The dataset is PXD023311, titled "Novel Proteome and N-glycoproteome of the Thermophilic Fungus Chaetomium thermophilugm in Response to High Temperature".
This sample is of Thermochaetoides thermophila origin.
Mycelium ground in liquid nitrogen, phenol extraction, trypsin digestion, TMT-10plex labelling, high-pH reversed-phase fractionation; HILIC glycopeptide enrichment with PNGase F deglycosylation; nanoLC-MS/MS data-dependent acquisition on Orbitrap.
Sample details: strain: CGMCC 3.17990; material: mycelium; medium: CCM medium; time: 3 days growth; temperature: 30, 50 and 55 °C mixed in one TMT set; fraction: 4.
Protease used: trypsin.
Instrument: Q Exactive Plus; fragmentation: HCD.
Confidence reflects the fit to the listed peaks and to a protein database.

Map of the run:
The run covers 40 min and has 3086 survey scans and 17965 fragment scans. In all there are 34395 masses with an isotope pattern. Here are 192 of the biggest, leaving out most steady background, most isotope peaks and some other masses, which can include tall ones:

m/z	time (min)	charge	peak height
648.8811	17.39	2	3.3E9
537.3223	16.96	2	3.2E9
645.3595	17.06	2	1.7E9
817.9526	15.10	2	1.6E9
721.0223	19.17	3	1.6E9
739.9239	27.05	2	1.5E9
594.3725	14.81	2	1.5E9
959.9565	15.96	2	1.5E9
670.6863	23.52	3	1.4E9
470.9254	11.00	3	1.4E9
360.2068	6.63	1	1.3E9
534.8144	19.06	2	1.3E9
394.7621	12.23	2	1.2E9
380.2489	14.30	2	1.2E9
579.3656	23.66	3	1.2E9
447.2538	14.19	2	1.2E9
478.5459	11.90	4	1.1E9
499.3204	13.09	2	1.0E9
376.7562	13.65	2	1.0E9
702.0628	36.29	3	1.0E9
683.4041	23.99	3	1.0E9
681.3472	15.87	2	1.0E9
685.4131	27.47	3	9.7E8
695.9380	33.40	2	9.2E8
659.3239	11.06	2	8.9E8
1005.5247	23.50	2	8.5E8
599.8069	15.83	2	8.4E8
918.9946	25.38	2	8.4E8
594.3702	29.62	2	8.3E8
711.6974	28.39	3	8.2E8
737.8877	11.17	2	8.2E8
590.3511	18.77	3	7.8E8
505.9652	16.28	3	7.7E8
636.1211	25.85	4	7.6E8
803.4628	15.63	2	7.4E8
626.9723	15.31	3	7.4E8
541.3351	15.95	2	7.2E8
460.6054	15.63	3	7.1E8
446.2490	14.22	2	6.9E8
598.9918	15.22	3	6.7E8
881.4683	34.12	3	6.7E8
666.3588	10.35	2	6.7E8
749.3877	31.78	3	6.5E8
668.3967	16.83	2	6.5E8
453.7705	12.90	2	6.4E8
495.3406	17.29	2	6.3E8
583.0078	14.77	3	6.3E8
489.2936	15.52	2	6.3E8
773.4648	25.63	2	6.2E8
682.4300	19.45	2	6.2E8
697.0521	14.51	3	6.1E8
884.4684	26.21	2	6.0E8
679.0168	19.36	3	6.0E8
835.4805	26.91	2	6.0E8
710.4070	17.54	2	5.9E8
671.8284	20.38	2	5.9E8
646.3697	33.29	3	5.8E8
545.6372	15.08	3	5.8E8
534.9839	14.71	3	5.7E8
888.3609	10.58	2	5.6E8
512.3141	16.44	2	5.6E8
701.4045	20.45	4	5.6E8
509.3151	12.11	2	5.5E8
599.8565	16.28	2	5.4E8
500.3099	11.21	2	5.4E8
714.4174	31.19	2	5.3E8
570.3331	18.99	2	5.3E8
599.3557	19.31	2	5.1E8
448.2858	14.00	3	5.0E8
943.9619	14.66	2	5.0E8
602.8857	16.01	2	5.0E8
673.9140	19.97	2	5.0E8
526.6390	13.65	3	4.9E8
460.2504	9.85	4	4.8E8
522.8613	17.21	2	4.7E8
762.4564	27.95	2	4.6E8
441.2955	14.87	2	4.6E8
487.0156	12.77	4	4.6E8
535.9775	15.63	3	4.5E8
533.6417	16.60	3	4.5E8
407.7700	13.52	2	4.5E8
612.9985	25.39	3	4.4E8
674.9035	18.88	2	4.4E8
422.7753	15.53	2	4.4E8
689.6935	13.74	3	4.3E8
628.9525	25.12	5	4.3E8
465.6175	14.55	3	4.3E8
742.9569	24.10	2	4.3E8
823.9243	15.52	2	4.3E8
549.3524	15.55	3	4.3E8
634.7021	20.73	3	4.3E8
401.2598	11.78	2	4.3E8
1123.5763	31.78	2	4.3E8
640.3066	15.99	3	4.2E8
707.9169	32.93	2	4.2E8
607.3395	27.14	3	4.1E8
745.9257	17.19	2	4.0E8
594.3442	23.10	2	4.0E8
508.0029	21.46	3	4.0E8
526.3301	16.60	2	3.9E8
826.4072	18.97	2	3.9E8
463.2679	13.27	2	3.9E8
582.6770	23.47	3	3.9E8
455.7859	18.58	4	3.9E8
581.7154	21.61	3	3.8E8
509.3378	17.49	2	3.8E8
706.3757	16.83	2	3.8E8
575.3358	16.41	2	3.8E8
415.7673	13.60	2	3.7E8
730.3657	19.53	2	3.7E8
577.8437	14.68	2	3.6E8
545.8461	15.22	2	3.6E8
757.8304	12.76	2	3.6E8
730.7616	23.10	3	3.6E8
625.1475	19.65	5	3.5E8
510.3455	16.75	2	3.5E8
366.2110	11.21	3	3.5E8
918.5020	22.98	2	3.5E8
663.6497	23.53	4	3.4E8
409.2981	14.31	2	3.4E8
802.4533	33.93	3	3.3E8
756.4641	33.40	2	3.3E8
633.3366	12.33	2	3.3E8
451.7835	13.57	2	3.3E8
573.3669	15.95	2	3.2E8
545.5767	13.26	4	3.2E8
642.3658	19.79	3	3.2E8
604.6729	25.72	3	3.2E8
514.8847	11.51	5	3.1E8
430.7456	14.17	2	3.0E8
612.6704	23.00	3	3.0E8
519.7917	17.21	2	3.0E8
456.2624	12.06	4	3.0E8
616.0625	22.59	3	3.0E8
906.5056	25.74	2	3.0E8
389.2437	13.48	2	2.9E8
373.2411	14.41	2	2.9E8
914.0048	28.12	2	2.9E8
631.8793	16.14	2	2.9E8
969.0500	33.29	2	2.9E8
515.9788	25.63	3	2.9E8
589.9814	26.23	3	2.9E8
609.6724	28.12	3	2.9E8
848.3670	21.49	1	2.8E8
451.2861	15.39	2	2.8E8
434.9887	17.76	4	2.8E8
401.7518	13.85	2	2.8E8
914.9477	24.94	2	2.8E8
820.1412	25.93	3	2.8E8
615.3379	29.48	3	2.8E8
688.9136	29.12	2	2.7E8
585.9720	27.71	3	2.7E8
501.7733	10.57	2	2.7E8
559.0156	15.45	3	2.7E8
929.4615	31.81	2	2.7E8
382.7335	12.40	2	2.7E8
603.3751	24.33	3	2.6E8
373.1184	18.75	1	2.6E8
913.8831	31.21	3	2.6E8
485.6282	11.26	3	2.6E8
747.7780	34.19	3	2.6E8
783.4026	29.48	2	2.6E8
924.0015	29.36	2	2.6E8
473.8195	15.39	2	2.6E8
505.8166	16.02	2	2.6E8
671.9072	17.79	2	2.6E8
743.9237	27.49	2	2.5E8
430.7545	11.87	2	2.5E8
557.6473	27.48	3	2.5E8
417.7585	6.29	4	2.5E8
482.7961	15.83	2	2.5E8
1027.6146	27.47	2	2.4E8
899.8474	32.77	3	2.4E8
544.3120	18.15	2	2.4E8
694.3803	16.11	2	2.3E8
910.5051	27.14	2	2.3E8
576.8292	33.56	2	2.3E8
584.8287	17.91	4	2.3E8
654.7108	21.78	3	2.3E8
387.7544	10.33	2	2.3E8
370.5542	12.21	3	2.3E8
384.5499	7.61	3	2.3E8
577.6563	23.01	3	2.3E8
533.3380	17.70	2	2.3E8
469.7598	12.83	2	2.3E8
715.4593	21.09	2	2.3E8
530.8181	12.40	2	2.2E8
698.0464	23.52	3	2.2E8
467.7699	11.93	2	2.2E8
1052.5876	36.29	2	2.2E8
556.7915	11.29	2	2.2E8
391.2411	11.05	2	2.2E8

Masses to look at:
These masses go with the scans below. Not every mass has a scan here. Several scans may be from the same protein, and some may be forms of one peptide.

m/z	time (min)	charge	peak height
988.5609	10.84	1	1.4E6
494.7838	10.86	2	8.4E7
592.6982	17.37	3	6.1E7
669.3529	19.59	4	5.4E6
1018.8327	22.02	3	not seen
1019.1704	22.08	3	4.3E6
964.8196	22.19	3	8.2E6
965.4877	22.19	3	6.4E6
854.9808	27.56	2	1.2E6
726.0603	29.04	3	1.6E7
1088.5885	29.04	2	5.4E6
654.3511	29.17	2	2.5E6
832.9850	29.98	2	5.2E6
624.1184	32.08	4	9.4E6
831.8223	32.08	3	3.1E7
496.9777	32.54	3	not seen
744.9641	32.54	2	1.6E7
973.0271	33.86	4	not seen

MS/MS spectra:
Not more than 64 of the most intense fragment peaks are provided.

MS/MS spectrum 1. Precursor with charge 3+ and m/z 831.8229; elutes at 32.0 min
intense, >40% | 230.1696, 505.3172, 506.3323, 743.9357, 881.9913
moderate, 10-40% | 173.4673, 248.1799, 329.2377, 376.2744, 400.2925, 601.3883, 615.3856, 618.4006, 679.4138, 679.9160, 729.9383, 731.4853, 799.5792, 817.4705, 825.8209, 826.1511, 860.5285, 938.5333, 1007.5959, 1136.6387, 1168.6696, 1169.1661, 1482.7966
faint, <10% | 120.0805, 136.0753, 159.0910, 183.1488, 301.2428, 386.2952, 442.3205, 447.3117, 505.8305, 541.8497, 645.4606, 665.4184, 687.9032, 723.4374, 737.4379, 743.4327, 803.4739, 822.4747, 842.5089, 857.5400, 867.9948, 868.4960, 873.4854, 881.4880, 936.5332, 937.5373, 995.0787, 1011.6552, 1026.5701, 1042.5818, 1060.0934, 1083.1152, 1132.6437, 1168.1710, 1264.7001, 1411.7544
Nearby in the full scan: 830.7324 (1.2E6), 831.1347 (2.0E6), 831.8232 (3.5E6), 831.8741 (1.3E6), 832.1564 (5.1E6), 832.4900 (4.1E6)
Fragment assignments:
376.2744  y1+ +K(tmt)
505.3172  y2+ +E
618.4006  y3+ +I
731.4853  y4+ +L
860.5285  y5+ +E
1007.5959  y6+ +F
1136.6387  y7+ +E
1264.7001  y8+ +Q
1411.7544  y9+ +F
1482.7966  y10+ +A
1026.5701  y13++ +K(tmt)PD
1083.1152  y14++ +L
329.2377  b1+ +(tmt)-V
442.3205  b2+ +L
799.5792  b3+ +K(tmt)
400.2925  b3++
1011.6552  b5+ +PD
506.3323  b5++
541.8497  b6++ +A
615.3856  b7++ +F
679.4138  b8++ +Q
743.9357  b9++ +E
817.4705  b10++ +F
881.9913  b11++ +E
938.5333  b12++ +L
995.0787  b13++ +I
842.5089  y5-H2O+
873.4854  b11-NH3++
301.2428  a1+
825.8209  parent-H2O+++
826.1511  parent-NH3+++
120.0805  imm. F
230.1696  whole tag
679.9160  b8++ M+1
Top candidate: (tmt)-VLK(tmt)PDAFQEFELIEK(tmt) (99%)

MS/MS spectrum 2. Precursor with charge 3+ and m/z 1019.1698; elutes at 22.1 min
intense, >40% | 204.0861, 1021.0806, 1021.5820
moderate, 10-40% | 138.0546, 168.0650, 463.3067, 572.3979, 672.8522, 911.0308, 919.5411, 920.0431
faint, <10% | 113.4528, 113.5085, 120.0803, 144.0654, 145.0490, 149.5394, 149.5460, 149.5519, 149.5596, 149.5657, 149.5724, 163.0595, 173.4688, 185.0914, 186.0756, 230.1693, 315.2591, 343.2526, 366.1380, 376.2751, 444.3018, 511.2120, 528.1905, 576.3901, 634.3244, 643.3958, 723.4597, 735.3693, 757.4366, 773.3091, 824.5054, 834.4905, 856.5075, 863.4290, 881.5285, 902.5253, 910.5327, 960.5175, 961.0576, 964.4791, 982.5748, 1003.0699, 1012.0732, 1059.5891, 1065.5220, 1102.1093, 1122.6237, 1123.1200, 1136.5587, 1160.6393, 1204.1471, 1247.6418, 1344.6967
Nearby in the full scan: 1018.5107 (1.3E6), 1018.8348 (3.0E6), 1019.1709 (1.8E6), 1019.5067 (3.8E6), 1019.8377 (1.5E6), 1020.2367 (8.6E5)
Fragment assignments:
376.2751  y1+ +K(tmt)
463.3067  y2+ +S
576.3901  y3+ +I
723.4597  y4+ +F
824.5054  y5+ +T
881.5285  y6+ +G
982.5748  y7+ +T
343.2526  b1+ +(tmt)-I
444.3018  b2+ +T
643.3958  b4+ +QA
757.4366  b5+ +N
856.5075  b6+ +V
315.2591  a1+
138.0546  ox HexNAc fragment
144.0654  ox HexNAc fragment
168.0650  ox HexNAc-2H2O
186.0756  ox HexNAc-H2O
204.0861  ox HexNAc
366.1380  ox HexHexNAc
528.1905  ox Hex2HexNAc
919.5411  Y0++
1021.0806  Y1++
1122.6237  Y2++
120.0803  imm. F
230.1693  whole tag
920.0431  Y0++ M+1
1021.5820  Y1++ M+1
1123.1200  Y2++ M+1
Top candidate: (tmt)-ITQAN(HexNAc2Hex5)VTGTFISK(tmt) via the M+1 peak (90%)

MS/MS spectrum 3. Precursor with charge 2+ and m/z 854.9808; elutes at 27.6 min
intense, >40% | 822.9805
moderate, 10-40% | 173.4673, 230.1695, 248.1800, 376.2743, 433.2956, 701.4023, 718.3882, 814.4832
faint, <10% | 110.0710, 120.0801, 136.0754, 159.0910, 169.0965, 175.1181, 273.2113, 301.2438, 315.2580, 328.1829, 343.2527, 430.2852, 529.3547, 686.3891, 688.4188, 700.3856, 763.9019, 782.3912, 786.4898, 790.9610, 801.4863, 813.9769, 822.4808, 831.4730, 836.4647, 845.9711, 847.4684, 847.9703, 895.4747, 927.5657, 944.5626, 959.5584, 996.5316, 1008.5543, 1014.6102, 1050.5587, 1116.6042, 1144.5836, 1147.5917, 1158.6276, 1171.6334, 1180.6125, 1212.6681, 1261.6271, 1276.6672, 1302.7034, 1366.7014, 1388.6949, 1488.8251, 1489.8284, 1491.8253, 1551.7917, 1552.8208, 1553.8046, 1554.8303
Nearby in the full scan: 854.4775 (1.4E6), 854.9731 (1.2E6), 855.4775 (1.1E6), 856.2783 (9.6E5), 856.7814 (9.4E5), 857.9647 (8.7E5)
Fragment assignments:
376.2743  y1+ +K(tmt)
433.2956  y2+ +G
782.3912  y5+ +SM(ox)D
895.4747  y6+ +I
1008.5543  y7+ +I
1180.6125  y9+ +GD
1366.7014  y11+ +SV
343.2527  b1+ +(tmt)-L
430.2852  b2+ +S
529.3547  b3+ +V
701.4023  b5+ +GD
814.4832  b6+ +I
927.5657  b7+ +I
1014.6102  b8+ +S
1276.6672  b10+ +M(ox)D
718.3882  y5-CH4SO+
831.4730  y6-CH4SO+
944.5626  y7-CH4SO+
1116.6042  y9-CH4SO+
1302.7034  y11-CH4SO+
1212.6681  b10-CH4SO+
315.2580  a1+
786.4898  a6+
822.9805  parent-CH4SO++
845.9711  parent-H2O++
230.1695  whole tag
Top candidate: (tmt)-LSVGDIISM(ox)DGK(tmt) (99%)

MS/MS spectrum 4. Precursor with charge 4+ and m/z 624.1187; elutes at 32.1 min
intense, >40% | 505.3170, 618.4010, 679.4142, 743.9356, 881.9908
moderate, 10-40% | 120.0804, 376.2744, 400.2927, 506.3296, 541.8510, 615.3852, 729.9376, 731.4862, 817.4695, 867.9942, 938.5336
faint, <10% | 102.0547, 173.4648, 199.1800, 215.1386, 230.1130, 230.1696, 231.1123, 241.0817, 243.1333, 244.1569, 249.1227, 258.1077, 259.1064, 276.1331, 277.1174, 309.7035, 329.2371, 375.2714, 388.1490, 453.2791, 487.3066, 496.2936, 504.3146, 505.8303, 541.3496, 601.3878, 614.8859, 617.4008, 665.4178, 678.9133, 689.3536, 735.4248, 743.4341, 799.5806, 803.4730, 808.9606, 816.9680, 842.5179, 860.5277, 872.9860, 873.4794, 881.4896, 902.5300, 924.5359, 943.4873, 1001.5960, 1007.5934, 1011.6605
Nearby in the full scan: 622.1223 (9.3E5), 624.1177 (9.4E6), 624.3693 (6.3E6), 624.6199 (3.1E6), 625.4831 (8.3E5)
The same neutral mass as scan 1, at another charge and at about the same time. Recurring here: that scan's b11++, b12++, y1+, y2+, y3+, y4+, y5+ and y6+.
Fragment assignments:
376.2744  y1+ +K(tmt)
505.3170  y2+ +E
618.4010  y3+ +I
309.7035  y3++
731.4862  y4+ +L
860.5277  y5+ +E
1007.5934  y6+ +F
329.2371  b1+ +(tmt)-V
799.5806  b3+ +LK(tmt)
400.2927  b3++
1011.6605  b5+ +PD
506.3296  b5++
541.8510  b6++ +A
615.3852  b7++ +F
679.4142  b8++ +Q
743.9356  b9++ +E
817.4695  b10++ +F
881.9908  b11++ +E
938.5336  b12++ +L
487.3066  y2-H2O+
244.1569  y2-H2O++
842.5179  y5-H2O+
735.4248  b9-NH3++
808.9606  b10-NH3++
872.9860  b11-H2O++
873.4794  b11-NH3++
215.1386  internal-EL-CO
230.1130  internal-QE-CO
243.1333  internal-EL
249.1227  internal-EF-CO
258.1077  internal-QE
259.1064  internal-EF-H2O
276.1331  internal-FQ
277.1174  internal-EF
102.0547  imm. E
120.0804  imm. F
230.1696  whole tag
Top candidate: (tmt)-VLK(tmt)PDAFQEFELIEK(tmt) (99%)

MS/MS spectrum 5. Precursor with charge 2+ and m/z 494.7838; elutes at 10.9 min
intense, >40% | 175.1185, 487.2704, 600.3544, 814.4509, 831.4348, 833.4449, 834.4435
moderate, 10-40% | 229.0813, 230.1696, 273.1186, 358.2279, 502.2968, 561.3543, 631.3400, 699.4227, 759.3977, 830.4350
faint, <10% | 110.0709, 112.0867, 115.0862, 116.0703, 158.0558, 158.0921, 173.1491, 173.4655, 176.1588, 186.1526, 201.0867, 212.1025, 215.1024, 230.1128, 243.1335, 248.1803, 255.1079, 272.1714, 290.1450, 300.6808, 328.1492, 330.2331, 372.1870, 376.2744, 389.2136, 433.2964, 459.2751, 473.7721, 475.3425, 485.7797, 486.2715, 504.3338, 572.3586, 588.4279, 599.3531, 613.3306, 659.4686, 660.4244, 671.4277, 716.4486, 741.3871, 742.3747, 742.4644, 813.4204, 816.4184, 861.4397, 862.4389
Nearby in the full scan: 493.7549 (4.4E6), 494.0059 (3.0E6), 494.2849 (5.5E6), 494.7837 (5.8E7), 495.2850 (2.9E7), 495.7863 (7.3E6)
Fragment assignments:
175.1185  y1+ +R
290.1450  y2+ +D
389.2136  y3+ +V
502.2968  y4+ +I
631.3400  y5+ +E
358.2279  b2+ +(tmt)-AG
487.2704  b3+ +E
600.3544  b4+ +I
699.4227  b5+ +V
814.4509  b6+ +D
158.0921  y1-NH3+
273.1186  y2-NH3+
372.1870  y3-NH3+
613.3306  y5-H2O+
330.2331  a2+
459.2751  a3+
572.3586  a4+
671.4277  a5+
485.7797  parent-H2O++
486.2715  parent-NH3++
215.1024  internal-VD
243.1335  internal-EI
112.0867  imm. R-NH3
230.1696  whole tag
Top candidate: (tmt)-AGEIVDR (99%)

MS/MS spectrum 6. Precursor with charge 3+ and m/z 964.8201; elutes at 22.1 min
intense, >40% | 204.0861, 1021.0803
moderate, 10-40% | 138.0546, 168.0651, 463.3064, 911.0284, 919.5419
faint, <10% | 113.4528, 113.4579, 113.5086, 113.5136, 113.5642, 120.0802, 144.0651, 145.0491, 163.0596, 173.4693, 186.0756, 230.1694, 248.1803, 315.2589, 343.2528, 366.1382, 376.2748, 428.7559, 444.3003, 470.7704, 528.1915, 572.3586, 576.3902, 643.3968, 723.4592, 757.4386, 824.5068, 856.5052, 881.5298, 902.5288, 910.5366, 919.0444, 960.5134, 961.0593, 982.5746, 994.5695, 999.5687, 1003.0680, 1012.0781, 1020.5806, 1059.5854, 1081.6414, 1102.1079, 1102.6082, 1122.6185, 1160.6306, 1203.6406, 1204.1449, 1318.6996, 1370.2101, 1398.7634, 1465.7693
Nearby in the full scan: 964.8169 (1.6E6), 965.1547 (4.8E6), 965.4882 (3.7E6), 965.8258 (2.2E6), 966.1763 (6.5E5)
Fragment assignments:
376.2748  y1+ +K(tmt)
463.3064  y2+ +S
576.3902  y3+ +I
723.4592  y4+ +F
824.5068  y5+ +T
881.5298  y6+ +G
982.5746  y7+ +T
1081.6414  y8+ +V
343.2528  b1+ +(tmt)-I
444.3003  b2+ +T
572.3586  b3+ +Q
643.3968  b4+ +A
757.4386  b5+ +N
856.5052  b6+ +V
315.2589  a1+
138.0546  ox HexNAc fragment
144.0651  ox HexNAc fragment
168.0651  ox HexNAc-2H2O
186.0756  ox HexNAc-H2O
204.0861  ox HexNAc
366.1382  ox HexHexNAc
528.1915  ox Hex2HexNAc
919.5419  Y0++
1021.0803  Y1++
1122.6185  Y2++
1203.6406  Y3++
120.0802  imm. F
230.1694  whole tag
1204.1449  Y3++ M+1
Top candidate: (tmt)-ITQAN(HexNAc2Hex4)VTGTFISK(tmt) (90%)

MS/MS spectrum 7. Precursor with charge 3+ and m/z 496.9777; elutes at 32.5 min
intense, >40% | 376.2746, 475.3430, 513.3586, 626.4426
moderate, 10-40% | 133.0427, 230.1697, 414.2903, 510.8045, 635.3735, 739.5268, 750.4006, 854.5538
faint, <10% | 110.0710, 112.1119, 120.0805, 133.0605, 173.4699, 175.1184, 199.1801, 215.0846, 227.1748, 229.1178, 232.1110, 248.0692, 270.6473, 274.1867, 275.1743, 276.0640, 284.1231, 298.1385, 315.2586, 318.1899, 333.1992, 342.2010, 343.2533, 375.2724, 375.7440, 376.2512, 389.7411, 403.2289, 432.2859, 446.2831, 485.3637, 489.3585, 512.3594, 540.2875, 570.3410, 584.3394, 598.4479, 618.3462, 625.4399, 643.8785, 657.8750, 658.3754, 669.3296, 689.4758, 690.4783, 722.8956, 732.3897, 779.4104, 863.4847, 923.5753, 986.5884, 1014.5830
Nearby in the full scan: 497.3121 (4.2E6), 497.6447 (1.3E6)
Fragment assignments:
376.2746  y1+ +K(tmt)
475.3430  y2+ +V
635.3735  y3+ +C(cam)
318.1899  y3++
750.4006  y4+ +D
863.4847  y5+ +L
343.2533  b1+ +(tmt)-L
414.2903  b2+ +A
513.3586  b3+ +V
626.4426  b4+ +L
739.5268  b5+ +L
854.5538  b6+ +D
1014.5830  b7+ +C(cam)
618.3462  y3-NH3+
732.3897  y4-H2O+
315.2586  a1+
485.3637  a3+
598.4479  a4+
986.5884  a7+
199.1801  internal-LL-CO
227.1748  internal-LL
229.1178  internal-LD
248.0692  internal-DC(cam)-CO
276.0640  internal-DC(cam)
342.2010  internal-LLD
133.0427  imm. C(cam)
230.1697  whole tag
Top candidate: (tmt)-LAVLLDC(cam)VK(tmt) (99%)

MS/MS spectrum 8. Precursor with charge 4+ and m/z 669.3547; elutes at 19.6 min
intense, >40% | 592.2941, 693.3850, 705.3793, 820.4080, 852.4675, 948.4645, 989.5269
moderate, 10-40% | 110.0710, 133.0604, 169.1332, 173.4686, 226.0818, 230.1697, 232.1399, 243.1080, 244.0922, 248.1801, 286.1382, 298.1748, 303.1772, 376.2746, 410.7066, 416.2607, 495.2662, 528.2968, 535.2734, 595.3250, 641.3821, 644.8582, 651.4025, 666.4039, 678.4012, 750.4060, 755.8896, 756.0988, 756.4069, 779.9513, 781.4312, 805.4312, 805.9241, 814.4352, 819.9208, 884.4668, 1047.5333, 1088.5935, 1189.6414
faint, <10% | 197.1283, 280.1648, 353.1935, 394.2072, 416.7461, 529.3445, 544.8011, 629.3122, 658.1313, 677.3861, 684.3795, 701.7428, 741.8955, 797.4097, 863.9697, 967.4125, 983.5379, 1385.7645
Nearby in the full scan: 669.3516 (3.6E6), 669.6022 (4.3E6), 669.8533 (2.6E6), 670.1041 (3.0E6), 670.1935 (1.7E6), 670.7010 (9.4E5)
Fragment assignments:
232.1399  y2+ +GR
303.1772  y3+ +A
416.2607  y4+ +I
529.3445  y5+ +L
666.4039  y6+ +H
781.4312  y7+ +D
852.4675  y8+ +A
989.5269  y9+ +H
495.2662  y9++
1088.5935  y10+ +V
544.8011  y10++
1189.6414  y11+ +T
595.3250  y11++
644.8582  y12++ +V
1385.7645  y13+ +P
693.3850  y13++
750.4060  y14++ +N
814.4352  y15++ +Q
863.9697  y16++ +V
535.2734  b3+ +(tmt)-M(ox)SA
592.2941  b4+ +G
705.3793  b5+ +L
820.4080  b6+ +D
948.4645  b7+ +Q
1047.5333  b8+ +V
684.3795  y13-H2O++
741.8955  y14-NH3++
805.4312  y15-H2O++
805.9241  y15-NH3++
528.2968  b4-CH4SO+
641.3821  b5-CH4SO+
756.4069  b6-CH4SO+
884.4668  b7-CH4SO+
983.5379  b8-CH4SO+
677.3861  a5+
169.1332  internal-PV-CO
197.1283  internal-PV
243.1080  internal-QN
244.0922  internal-DQ
280.1648  internal-PVT-H2O
286.1382  internal-GLD
298.1748  internal-PVT
110.0710  imm. H
230.1697  whole tag
Top candidate: (tmt)-M(ox)SAGLDQVQNPVTVHADHLIAGR (99%)

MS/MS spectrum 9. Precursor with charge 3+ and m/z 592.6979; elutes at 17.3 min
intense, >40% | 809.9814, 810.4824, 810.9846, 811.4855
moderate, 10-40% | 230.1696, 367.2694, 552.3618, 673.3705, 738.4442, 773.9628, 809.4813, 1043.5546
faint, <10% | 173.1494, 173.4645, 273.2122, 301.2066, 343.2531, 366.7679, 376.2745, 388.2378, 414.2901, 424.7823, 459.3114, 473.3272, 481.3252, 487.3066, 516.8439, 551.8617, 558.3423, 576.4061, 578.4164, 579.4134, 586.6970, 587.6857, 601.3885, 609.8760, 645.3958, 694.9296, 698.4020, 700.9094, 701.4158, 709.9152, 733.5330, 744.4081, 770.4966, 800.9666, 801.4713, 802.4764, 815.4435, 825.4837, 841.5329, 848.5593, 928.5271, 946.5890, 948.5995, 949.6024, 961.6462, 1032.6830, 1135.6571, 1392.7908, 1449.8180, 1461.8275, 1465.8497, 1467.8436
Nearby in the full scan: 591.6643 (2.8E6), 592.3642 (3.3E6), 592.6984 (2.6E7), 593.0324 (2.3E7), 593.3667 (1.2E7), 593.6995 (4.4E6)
Fragment assignments:
376.2745  y1+ +K(tmt)
733.5330  y2+ +K(tmt)
367.2694  y2++
848.5593  y3+ +D
424.7823  y3++
961.6462  y4+ +L
481.3252  y4++
1032.6830  y5+ +A
516.8439  y5++
552.3618  y6++ +A
609.8760  y7++ +D
645.3958  y8++ +A
694.9296  y9++ +V
738.4442  y10++ +S
301.2066  b1+ +(tmt)-A
388.2378  b2+ +S
487.3066  b3+ +V
558.3423  b4+ +A
673.3705  b5+ +D
744.4081  b6+ +A
815.4435  b7+ +A
928.5271  b8+ +L
1043.5546  b9+ +D
700.9094  b10++ +K(tmt)
273.2122  a1+
459.3114  a3+
586.6970  parent-H2O+++
230.1696  whole tag
701.4158  b10++ M+1
Top candidate: (tmt)-ASVADAALDK(tmt)K(tmt) (99%)

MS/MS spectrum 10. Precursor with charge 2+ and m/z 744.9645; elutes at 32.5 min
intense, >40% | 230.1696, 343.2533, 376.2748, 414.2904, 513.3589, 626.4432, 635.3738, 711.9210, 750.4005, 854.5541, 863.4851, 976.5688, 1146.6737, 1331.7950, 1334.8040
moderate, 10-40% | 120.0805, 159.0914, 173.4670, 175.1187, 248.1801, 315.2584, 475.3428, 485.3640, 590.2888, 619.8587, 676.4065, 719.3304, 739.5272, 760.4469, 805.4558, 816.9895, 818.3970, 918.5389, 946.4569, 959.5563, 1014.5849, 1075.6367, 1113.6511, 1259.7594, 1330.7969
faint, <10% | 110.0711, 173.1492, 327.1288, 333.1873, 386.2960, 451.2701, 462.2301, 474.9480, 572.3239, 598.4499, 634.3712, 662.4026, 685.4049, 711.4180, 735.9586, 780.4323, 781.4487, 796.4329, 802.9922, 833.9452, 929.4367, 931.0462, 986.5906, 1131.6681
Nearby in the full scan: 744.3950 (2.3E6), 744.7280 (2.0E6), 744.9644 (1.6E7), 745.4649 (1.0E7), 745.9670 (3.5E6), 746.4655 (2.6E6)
Same neutral mass as scan 7, in a different charge state and at about the same time. Recurring here: scan 7's b5+, b6+, b7+, y1+, y2+, y3+, y4+ and y5+.
Fragment assignments:
376.2748  y1+ +K(tmt)
475.3428  y2+ +V
635.3738  y3+ +C(cam)
750.4005  y4+ +D
863.4851  y5+ +L
976.5688  y6+ +L
1075.6367  y7+ +V
1146.6737  y8+ +A
343.2533  b1+ +(tmt)-L
414.2904  b2+ +A
513.3589  b3+ +V
626.4432  b4+ +L
739.5272  b5+ +L
854.5541  b6+ +D
1014.5849  b7+ +C(cam)
1113.6511  b8+ +V
315.2584  a1+
386.2960  a2+
485.3640  a3+
598.4499  a4+
986.5906  a7+
735.9586  parent-H2O++
230.1696  whole tag
Top candidate: (tmt)-LAVLLDC(cam)VK(tmt) (99%)

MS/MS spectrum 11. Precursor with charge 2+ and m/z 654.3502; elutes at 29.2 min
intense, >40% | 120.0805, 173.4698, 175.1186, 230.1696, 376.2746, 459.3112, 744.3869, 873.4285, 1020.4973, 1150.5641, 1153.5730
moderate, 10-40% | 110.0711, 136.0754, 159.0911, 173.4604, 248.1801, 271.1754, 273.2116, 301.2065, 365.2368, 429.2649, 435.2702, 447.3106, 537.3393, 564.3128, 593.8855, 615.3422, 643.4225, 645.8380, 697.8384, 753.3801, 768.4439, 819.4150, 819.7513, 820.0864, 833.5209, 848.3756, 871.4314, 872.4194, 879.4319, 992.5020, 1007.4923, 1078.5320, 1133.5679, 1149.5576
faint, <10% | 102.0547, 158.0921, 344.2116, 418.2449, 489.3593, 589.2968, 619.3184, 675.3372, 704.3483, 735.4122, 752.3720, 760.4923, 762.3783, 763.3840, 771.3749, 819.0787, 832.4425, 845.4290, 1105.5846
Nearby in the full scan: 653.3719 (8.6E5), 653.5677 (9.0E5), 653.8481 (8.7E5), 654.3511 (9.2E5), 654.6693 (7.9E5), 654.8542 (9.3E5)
Fragment assignments:
175.1186  y1+ +R
435.2702  y3+ +FL
564.3128  y4+ +E
879.4319  y6+ +WE
1007.4923  y7+ +Q
301.2065  b1+ +(tmt)-A
429.2649  b2+ +Q
615.3422  b3+ +W
744.3869  b4+ +E
873.4285  b5+ +E
1020.4973  b6+ +F
158.0921  y1-NH3+
271.1754  y2-NH3+
418.2449  y3-NH3+
273.2116  a1+
845.4290  a5+
992.5020  a6+
645.8380  parent-NH3++
102.0547  imm. E
120.0805  imm. F
159.0911  imm. W
230.1696  whole tag
Top candidate: (tmt)-AQWEEFLR (99%)

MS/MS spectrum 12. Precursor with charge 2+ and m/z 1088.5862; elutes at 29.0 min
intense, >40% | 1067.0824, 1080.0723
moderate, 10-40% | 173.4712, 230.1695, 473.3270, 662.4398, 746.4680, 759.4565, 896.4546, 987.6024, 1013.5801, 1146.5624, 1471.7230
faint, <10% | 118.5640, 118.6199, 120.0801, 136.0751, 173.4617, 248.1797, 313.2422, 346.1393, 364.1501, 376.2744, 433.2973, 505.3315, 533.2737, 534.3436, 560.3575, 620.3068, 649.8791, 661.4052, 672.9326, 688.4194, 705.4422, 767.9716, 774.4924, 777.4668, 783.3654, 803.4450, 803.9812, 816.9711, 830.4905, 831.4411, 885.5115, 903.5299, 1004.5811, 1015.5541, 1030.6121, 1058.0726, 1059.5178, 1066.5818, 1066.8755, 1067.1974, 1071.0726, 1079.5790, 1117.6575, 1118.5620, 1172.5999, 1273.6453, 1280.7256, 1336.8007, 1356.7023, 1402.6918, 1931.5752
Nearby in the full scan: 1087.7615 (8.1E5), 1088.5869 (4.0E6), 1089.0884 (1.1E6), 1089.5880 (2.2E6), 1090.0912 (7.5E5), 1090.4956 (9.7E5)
Fragment assignments:
376.2744  y1+ +K(tmt)
473.3270  y2+ +P
560.3575  y3+ +S
661.4052  y4+ +T
774.4924  y5+ +I
903.5299  y6+ +E
1004.5811  y7+ +T
1117.6575  y8+ +L
1280.7256  y9+ +Y
533.2737  b3+ +(tmt)-SSE
620.3068  b4+ +S
783.3654  b5+ +Y
896.4546  b6+ +I
1059.5178  b7+ +Y
1172.5999  b8+ +L
1273.6453  b9+ +T
1402.6918  b10+ +E
885.5115  y6-H2O+
1079.5790  parent-H2O++
1080.0723  parent-NH3++
136.0751  imm. Y
230.1695  whole tag
Top candidate: (tmt)-SSESYIYLTEITSPK(tmt) (99%)

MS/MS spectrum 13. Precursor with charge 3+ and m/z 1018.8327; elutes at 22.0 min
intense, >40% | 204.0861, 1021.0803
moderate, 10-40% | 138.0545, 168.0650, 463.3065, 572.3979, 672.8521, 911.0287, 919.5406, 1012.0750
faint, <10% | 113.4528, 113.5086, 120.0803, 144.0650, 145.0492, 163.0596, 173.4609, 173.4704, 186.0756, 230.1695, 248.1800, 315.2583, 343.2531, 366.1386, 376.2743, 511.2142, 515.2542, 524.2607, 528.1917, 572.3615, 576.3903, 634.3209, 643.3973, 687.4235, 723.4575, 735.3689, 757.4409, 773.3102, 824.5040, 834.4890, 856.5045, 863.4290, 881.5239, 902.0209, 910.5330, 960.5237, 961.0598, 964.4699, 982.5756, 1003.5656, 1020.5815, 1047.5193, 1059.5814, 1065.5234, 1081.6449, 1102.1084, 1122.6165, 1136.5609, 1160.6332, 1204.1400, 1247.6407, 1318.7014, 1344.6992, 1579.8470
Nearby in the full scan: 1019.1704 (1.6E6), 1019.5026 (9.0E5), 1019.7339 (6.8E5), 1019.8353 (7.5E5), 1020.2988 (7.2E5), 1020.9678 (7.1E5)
Fragment assignments:
376.2743  y1+ +K(tmt)
463.3065  y2+ +S
576.3903  y3+ +I
723.4575  y4+ +F
824.5040  y5+ +T
881.5239  y6+ +G
982.5756  y7+ +T
1081.6449  y8+ +V
343.2531  b1+ +(tmt)-I
572.3615  b3+ +TQ
643.3973  b4+ +A
757.4409  b5+ +N
856.5045  b6+ +V
315.2583  a1+
138.0545  ox HexNAc fragment
144.0650  ox HexNAc fragment
168.0650  ox HexNAc-2H2O
186.0756  ox HexNAc-H2O
204.0861  ox HexNAc
366.1386  ox HexHexNAc
528.1917  ox Hex2HexNAc
919.5406  Y0++
1021.0803  Y1++
1122.6165  Y2++
120.0803  imm. F
230.1695  whole tag
Top candidate: (tmt)-ITQAN(HexNAc2Hex5)VTGTFISK(tmt) (90%)

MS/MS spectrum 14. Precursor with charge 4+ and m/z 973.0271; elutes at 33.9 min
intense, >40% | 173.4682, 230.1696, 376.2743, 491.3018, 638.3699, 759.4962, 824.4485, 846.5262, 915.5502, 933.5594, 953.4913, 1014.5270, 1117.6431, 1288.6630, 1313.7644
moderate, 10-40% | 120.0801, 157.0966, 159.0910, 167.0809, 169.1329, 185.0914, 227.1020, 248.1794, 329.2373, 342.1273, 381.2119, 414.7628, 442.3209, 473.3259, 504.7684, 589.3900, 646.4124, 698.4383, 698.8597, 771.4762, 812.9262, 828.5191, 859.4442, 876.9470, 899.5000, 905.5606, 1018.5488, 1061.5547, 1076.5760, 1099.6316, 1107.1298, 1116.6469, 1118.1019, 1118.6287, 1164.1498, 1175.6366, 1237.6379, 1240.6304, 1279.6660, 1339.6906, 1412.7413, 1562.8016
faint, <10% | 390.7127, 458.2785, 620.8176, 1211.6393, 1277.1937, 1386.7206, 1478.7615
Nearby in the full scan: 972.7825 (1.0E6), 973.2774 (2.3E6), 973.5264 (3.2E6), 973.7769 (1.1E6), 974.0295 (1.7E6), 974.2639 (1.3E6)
Fragment assignments:
376.2743  y1+ +K(tmt)
491.3018  y2+ +D
638.3699  y3+ +F
824.4485  y4+ +W
953.4913  y5+ +E
1237.6379  y8+ +GNI
1562.8016  y11+ +PEV
1061.5547  y14++ +SK(tmt)D
1118.1019  y15++ +L
1288.6630  y18++ +PED
859.4442  y18+++
1386.7206  y20++ +PV
1478.7615  y22++ +PS
329.2373  b1+ +(tmt)-V
442.3209  b2+ +L
589.3900  b3+ +F
646.4124  b4+ +G
759.4962  b5+ +L
846.5262  b6+ +S
933.5594  b7+ +S
1117.6431  b9+ +PS
1313.7644  b11+ +PV
1164.1498  b18++
1277.1937  b20++ +PE
1279.6660  y18-H2O++
828.5191  b6-H2O+
915.5502  b7-H2O+
1099.6316  b9-H2O+
905.5606  a7+
157.0966  internal-VG
167.0809  internal-SP-H2O
185.0914  internal-SP
227.1020  internal-PE
342.1273  internal-PED
381.2119  internal-PSPV
899.5000  internal-PEDLSK(tmt)
120.0801  imm. F
159.0910  imm. W
230.1696  whole tag
Top candidate: (tmt)-VLFGLSSPSPVPEDLSK(tmt)DPEVGNIEWFDK(tmt) (99%)

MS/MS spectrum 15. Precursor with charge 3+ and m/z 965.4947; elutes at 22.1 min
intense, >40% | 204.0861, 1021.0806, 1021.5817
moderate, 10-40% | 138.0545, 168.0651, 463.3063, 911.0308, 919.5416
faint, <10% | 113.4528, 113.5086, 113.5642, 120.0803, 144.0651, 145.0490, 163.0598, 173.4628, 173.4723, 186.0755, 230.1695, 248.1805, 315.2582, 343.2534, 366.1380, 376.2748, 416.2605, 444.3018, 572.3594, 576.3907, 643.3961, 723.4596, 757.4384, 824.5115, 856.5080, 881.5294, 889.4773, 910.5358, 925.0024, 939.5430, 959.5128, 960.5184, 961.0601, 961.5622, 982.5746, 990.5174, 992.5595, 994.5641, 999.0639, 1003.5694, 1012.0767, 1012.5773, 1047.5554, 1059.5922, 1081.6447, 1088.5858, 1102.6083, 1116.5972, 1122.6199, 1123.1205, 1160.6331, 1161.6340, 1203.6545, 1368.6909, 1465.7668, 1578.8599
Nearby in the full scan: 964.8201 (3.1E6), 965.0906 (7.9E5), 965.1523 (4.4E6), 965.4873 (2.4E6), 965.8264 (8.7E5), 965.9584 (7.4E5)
Fragment assignments:
376.2748  y1+ +K(tmt)
463.3063  y2+ +S
576.3907  y3+ +I
723.4596  y4+ +F
824.5115  y5+ +T
881.5294  y6+ +G
982.5746  y7+ +T
1081.6447  y8+ +V
343.2534  b1+ +(tmt)-I
444.3018  b2+ +T
572.3594  b3+ +Q
643.3961  b4+ +A
757.4384  b5+ +N
856.5080  b6+ +V
939.5430  b7-H2O+
315.2582  a1+
138.0545  ox HexNAc fragment
144.0651  ox HexNAc fragment
168.0651  ox HexNAc-2H2O
186.0755  ox HexNAc-H2O
204.0861  ox HexNAc
366.1380  ox HexHexNAc
919.5416  Y0++
1021.0806  Y1++
1122.6199  Y2++
1203.6545  Y3++
120.0803  imm. F
230.1695  whole tag
1021.5817  Y1++ M+1
1123.1205  Y2++ M+1
Top candidate: (tmt)-ITQAN(HexNAc2Hex4)VTGTFISK(tmt) via the M+2 peak (90%)

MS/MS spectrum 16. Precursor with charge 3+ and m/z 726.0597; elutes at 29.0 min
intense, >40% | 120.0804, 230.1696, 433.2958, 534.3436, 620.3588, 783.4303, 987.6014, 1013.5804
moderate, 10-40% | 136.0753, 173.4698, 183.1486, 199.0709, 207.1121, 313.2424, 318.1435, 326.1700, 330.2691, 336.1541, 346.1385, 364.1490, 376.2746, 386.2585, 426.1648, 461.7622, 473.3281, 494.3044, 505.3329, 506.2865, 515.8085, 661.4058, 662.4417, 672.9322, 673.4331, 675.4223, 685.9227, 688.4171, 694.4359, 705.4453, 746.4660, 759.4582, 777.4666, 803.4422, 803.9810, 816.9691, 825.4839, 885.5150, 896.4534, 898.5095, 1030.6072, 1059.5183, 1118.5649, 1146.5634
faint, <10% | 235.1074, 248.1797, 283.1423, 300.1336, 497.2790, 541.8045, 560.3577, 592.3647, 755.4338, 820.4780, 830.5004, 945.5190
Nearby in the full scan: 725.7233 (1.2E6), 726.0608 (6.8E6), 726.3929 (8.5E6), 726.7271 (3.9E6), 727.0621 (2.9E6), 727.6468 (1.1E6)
Same neutral mass as scan 12, at another charge and at about the same time. The peaks in common include that scan's b6+, b7+, y1+, y2+, y3+ and y4+.
Fragment assignments:
376.2746  y1+ +K(tmt)
473.3281  y2+ +P
560.3577  y3+ +S
661.4058  y4+ +T
896.4534  b6+
1059.5183  b7+ +Y
885.5150  y6-H2O+
136.0753  imm. Y
230.1696  whole tag
Top candidate: (tmt)-SSESYIYLTEITSPK(tmt) (90%)

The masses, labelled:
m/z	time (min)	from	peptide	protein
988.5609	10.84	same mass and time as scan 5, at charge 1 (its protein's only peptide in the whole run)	(tmt)-AGEIVDR	HMG box domain-containing protein (G0SBJ4) (rests on one peptide)
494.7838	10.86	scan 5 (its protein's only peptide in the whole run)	(tmt)-AGEIVDR	HMG box domain-containing protein (G0SBJ4) (rests on one peptide)
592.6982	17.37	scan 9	(tmt)-ASVADAALDK(tmt)K(tmt)	Aconitate hydratase, mitochondrial (G0SB45)
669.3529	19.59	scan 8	(tmt)-M(ox)SAGLDQVQNPVTVHADHLIAGR	Aconitate hydratase, mitochondrial (G0SB45)
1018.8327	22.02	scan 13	(tmt)-ITQAN(HexNAc2Hex5)VTGTFISK(tmt)	Endonuclease/exonuclease/phosphatase domain-containing protein (G0SEN2)
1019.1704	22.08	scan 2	(tmt)-ITQAN(HexNAc2Hex5)VTGTFISK(tmt) via the M+1 peak	Endonuclease/exonuclease/phosphatase domain-containing protein (G0SEN2)
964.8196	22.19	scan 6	(tmt)-ITQAN(HexNAc2Hex4)VTGTFISK(tmt)	Endonuclease/exonuclease/phosphatase domain-containing protein (G0SEN2)
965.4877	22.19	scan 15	(tmt)-ITQAN(HexNAc2Hex4)VTGTFISK(tmt) via the M+2 peak	Endonuclease/exonuclease/phosphatase domain-containing protein (G0SEN2)
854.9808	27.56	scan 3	(tmt)-LSVGDIISM(ox)DGK(tmt)	Endonuclease/exonuclease/phosphatase domain-containing protein (G0SEN2)
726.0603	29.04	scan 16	(tmt)-SSESYIYLTEITSPK(tmt)	Endonuclease/exonuclease/phosphatase domain-containing protein (G0SEN2)
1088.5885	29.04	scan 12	(tmt)-SSESYIYLTEITSPK(tmt)	Endonuclease/exonuclease/phosphatase domain-containing protein (G0SEN2)
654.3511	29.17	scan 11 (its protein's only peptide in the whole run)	(tmt)-AQWEEFLR	CCD97-like C-terminal domain-containing protein (G0S0V8) (rests on one peptide)
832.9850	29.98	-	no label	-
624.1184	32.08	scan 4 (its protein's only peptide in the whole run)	(tmt)-VLK(tmt)PDAFQEFELIEK(tmt)	NADH-cytochrome b5 reductase (G0S4G1) (rests on one peptide)
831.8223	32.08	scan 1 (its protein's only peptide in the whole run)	(tmt)-VLK(tmt)PDAFQEFELIEK(tmt)	NADH-cytochrome b5 reductase (G0S4G1) (rests on one peptide)
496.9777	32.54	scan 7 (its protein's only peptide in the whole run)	(tmt)-LAVLLDC(cam)VK(tmt)	CTLH domain-containing protein (G0SFF1) (rests on one peptide)
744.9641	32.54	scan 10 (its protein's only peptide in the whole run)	(tmt)-LAVLLDC(cam)VK(tmt)	CTLH domain-containing protein (G0SFF1) (rests on one peptide)
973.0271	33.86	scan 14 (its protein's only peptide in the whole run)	(tmt)-VLFGLSSPSPVPEDLSK(tmt)DPEVGNIEWFDK(tmt)	DNA helicase (G0SGN6) (rests on one peptide)

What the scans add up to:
- Scans 2, 3, 6, 12, 13, 15 and 16: 3 peptides of Endonuclease/exonuclease/phosphatase domain-containing protein (CTHT_0064350, G0SEN2, Chaetomium thermophilum). These scans cover residues 84-95, 101-115 and 497-509 of its 616 residues.
- Scans 8 and 9: 2 peptides of Aconitate hydratase, mitochondrial (CTHT_0048840, G0SB45, Chaetomium thermophilum). These scans cover residues 27-37 and 117-139 of its 764 residues.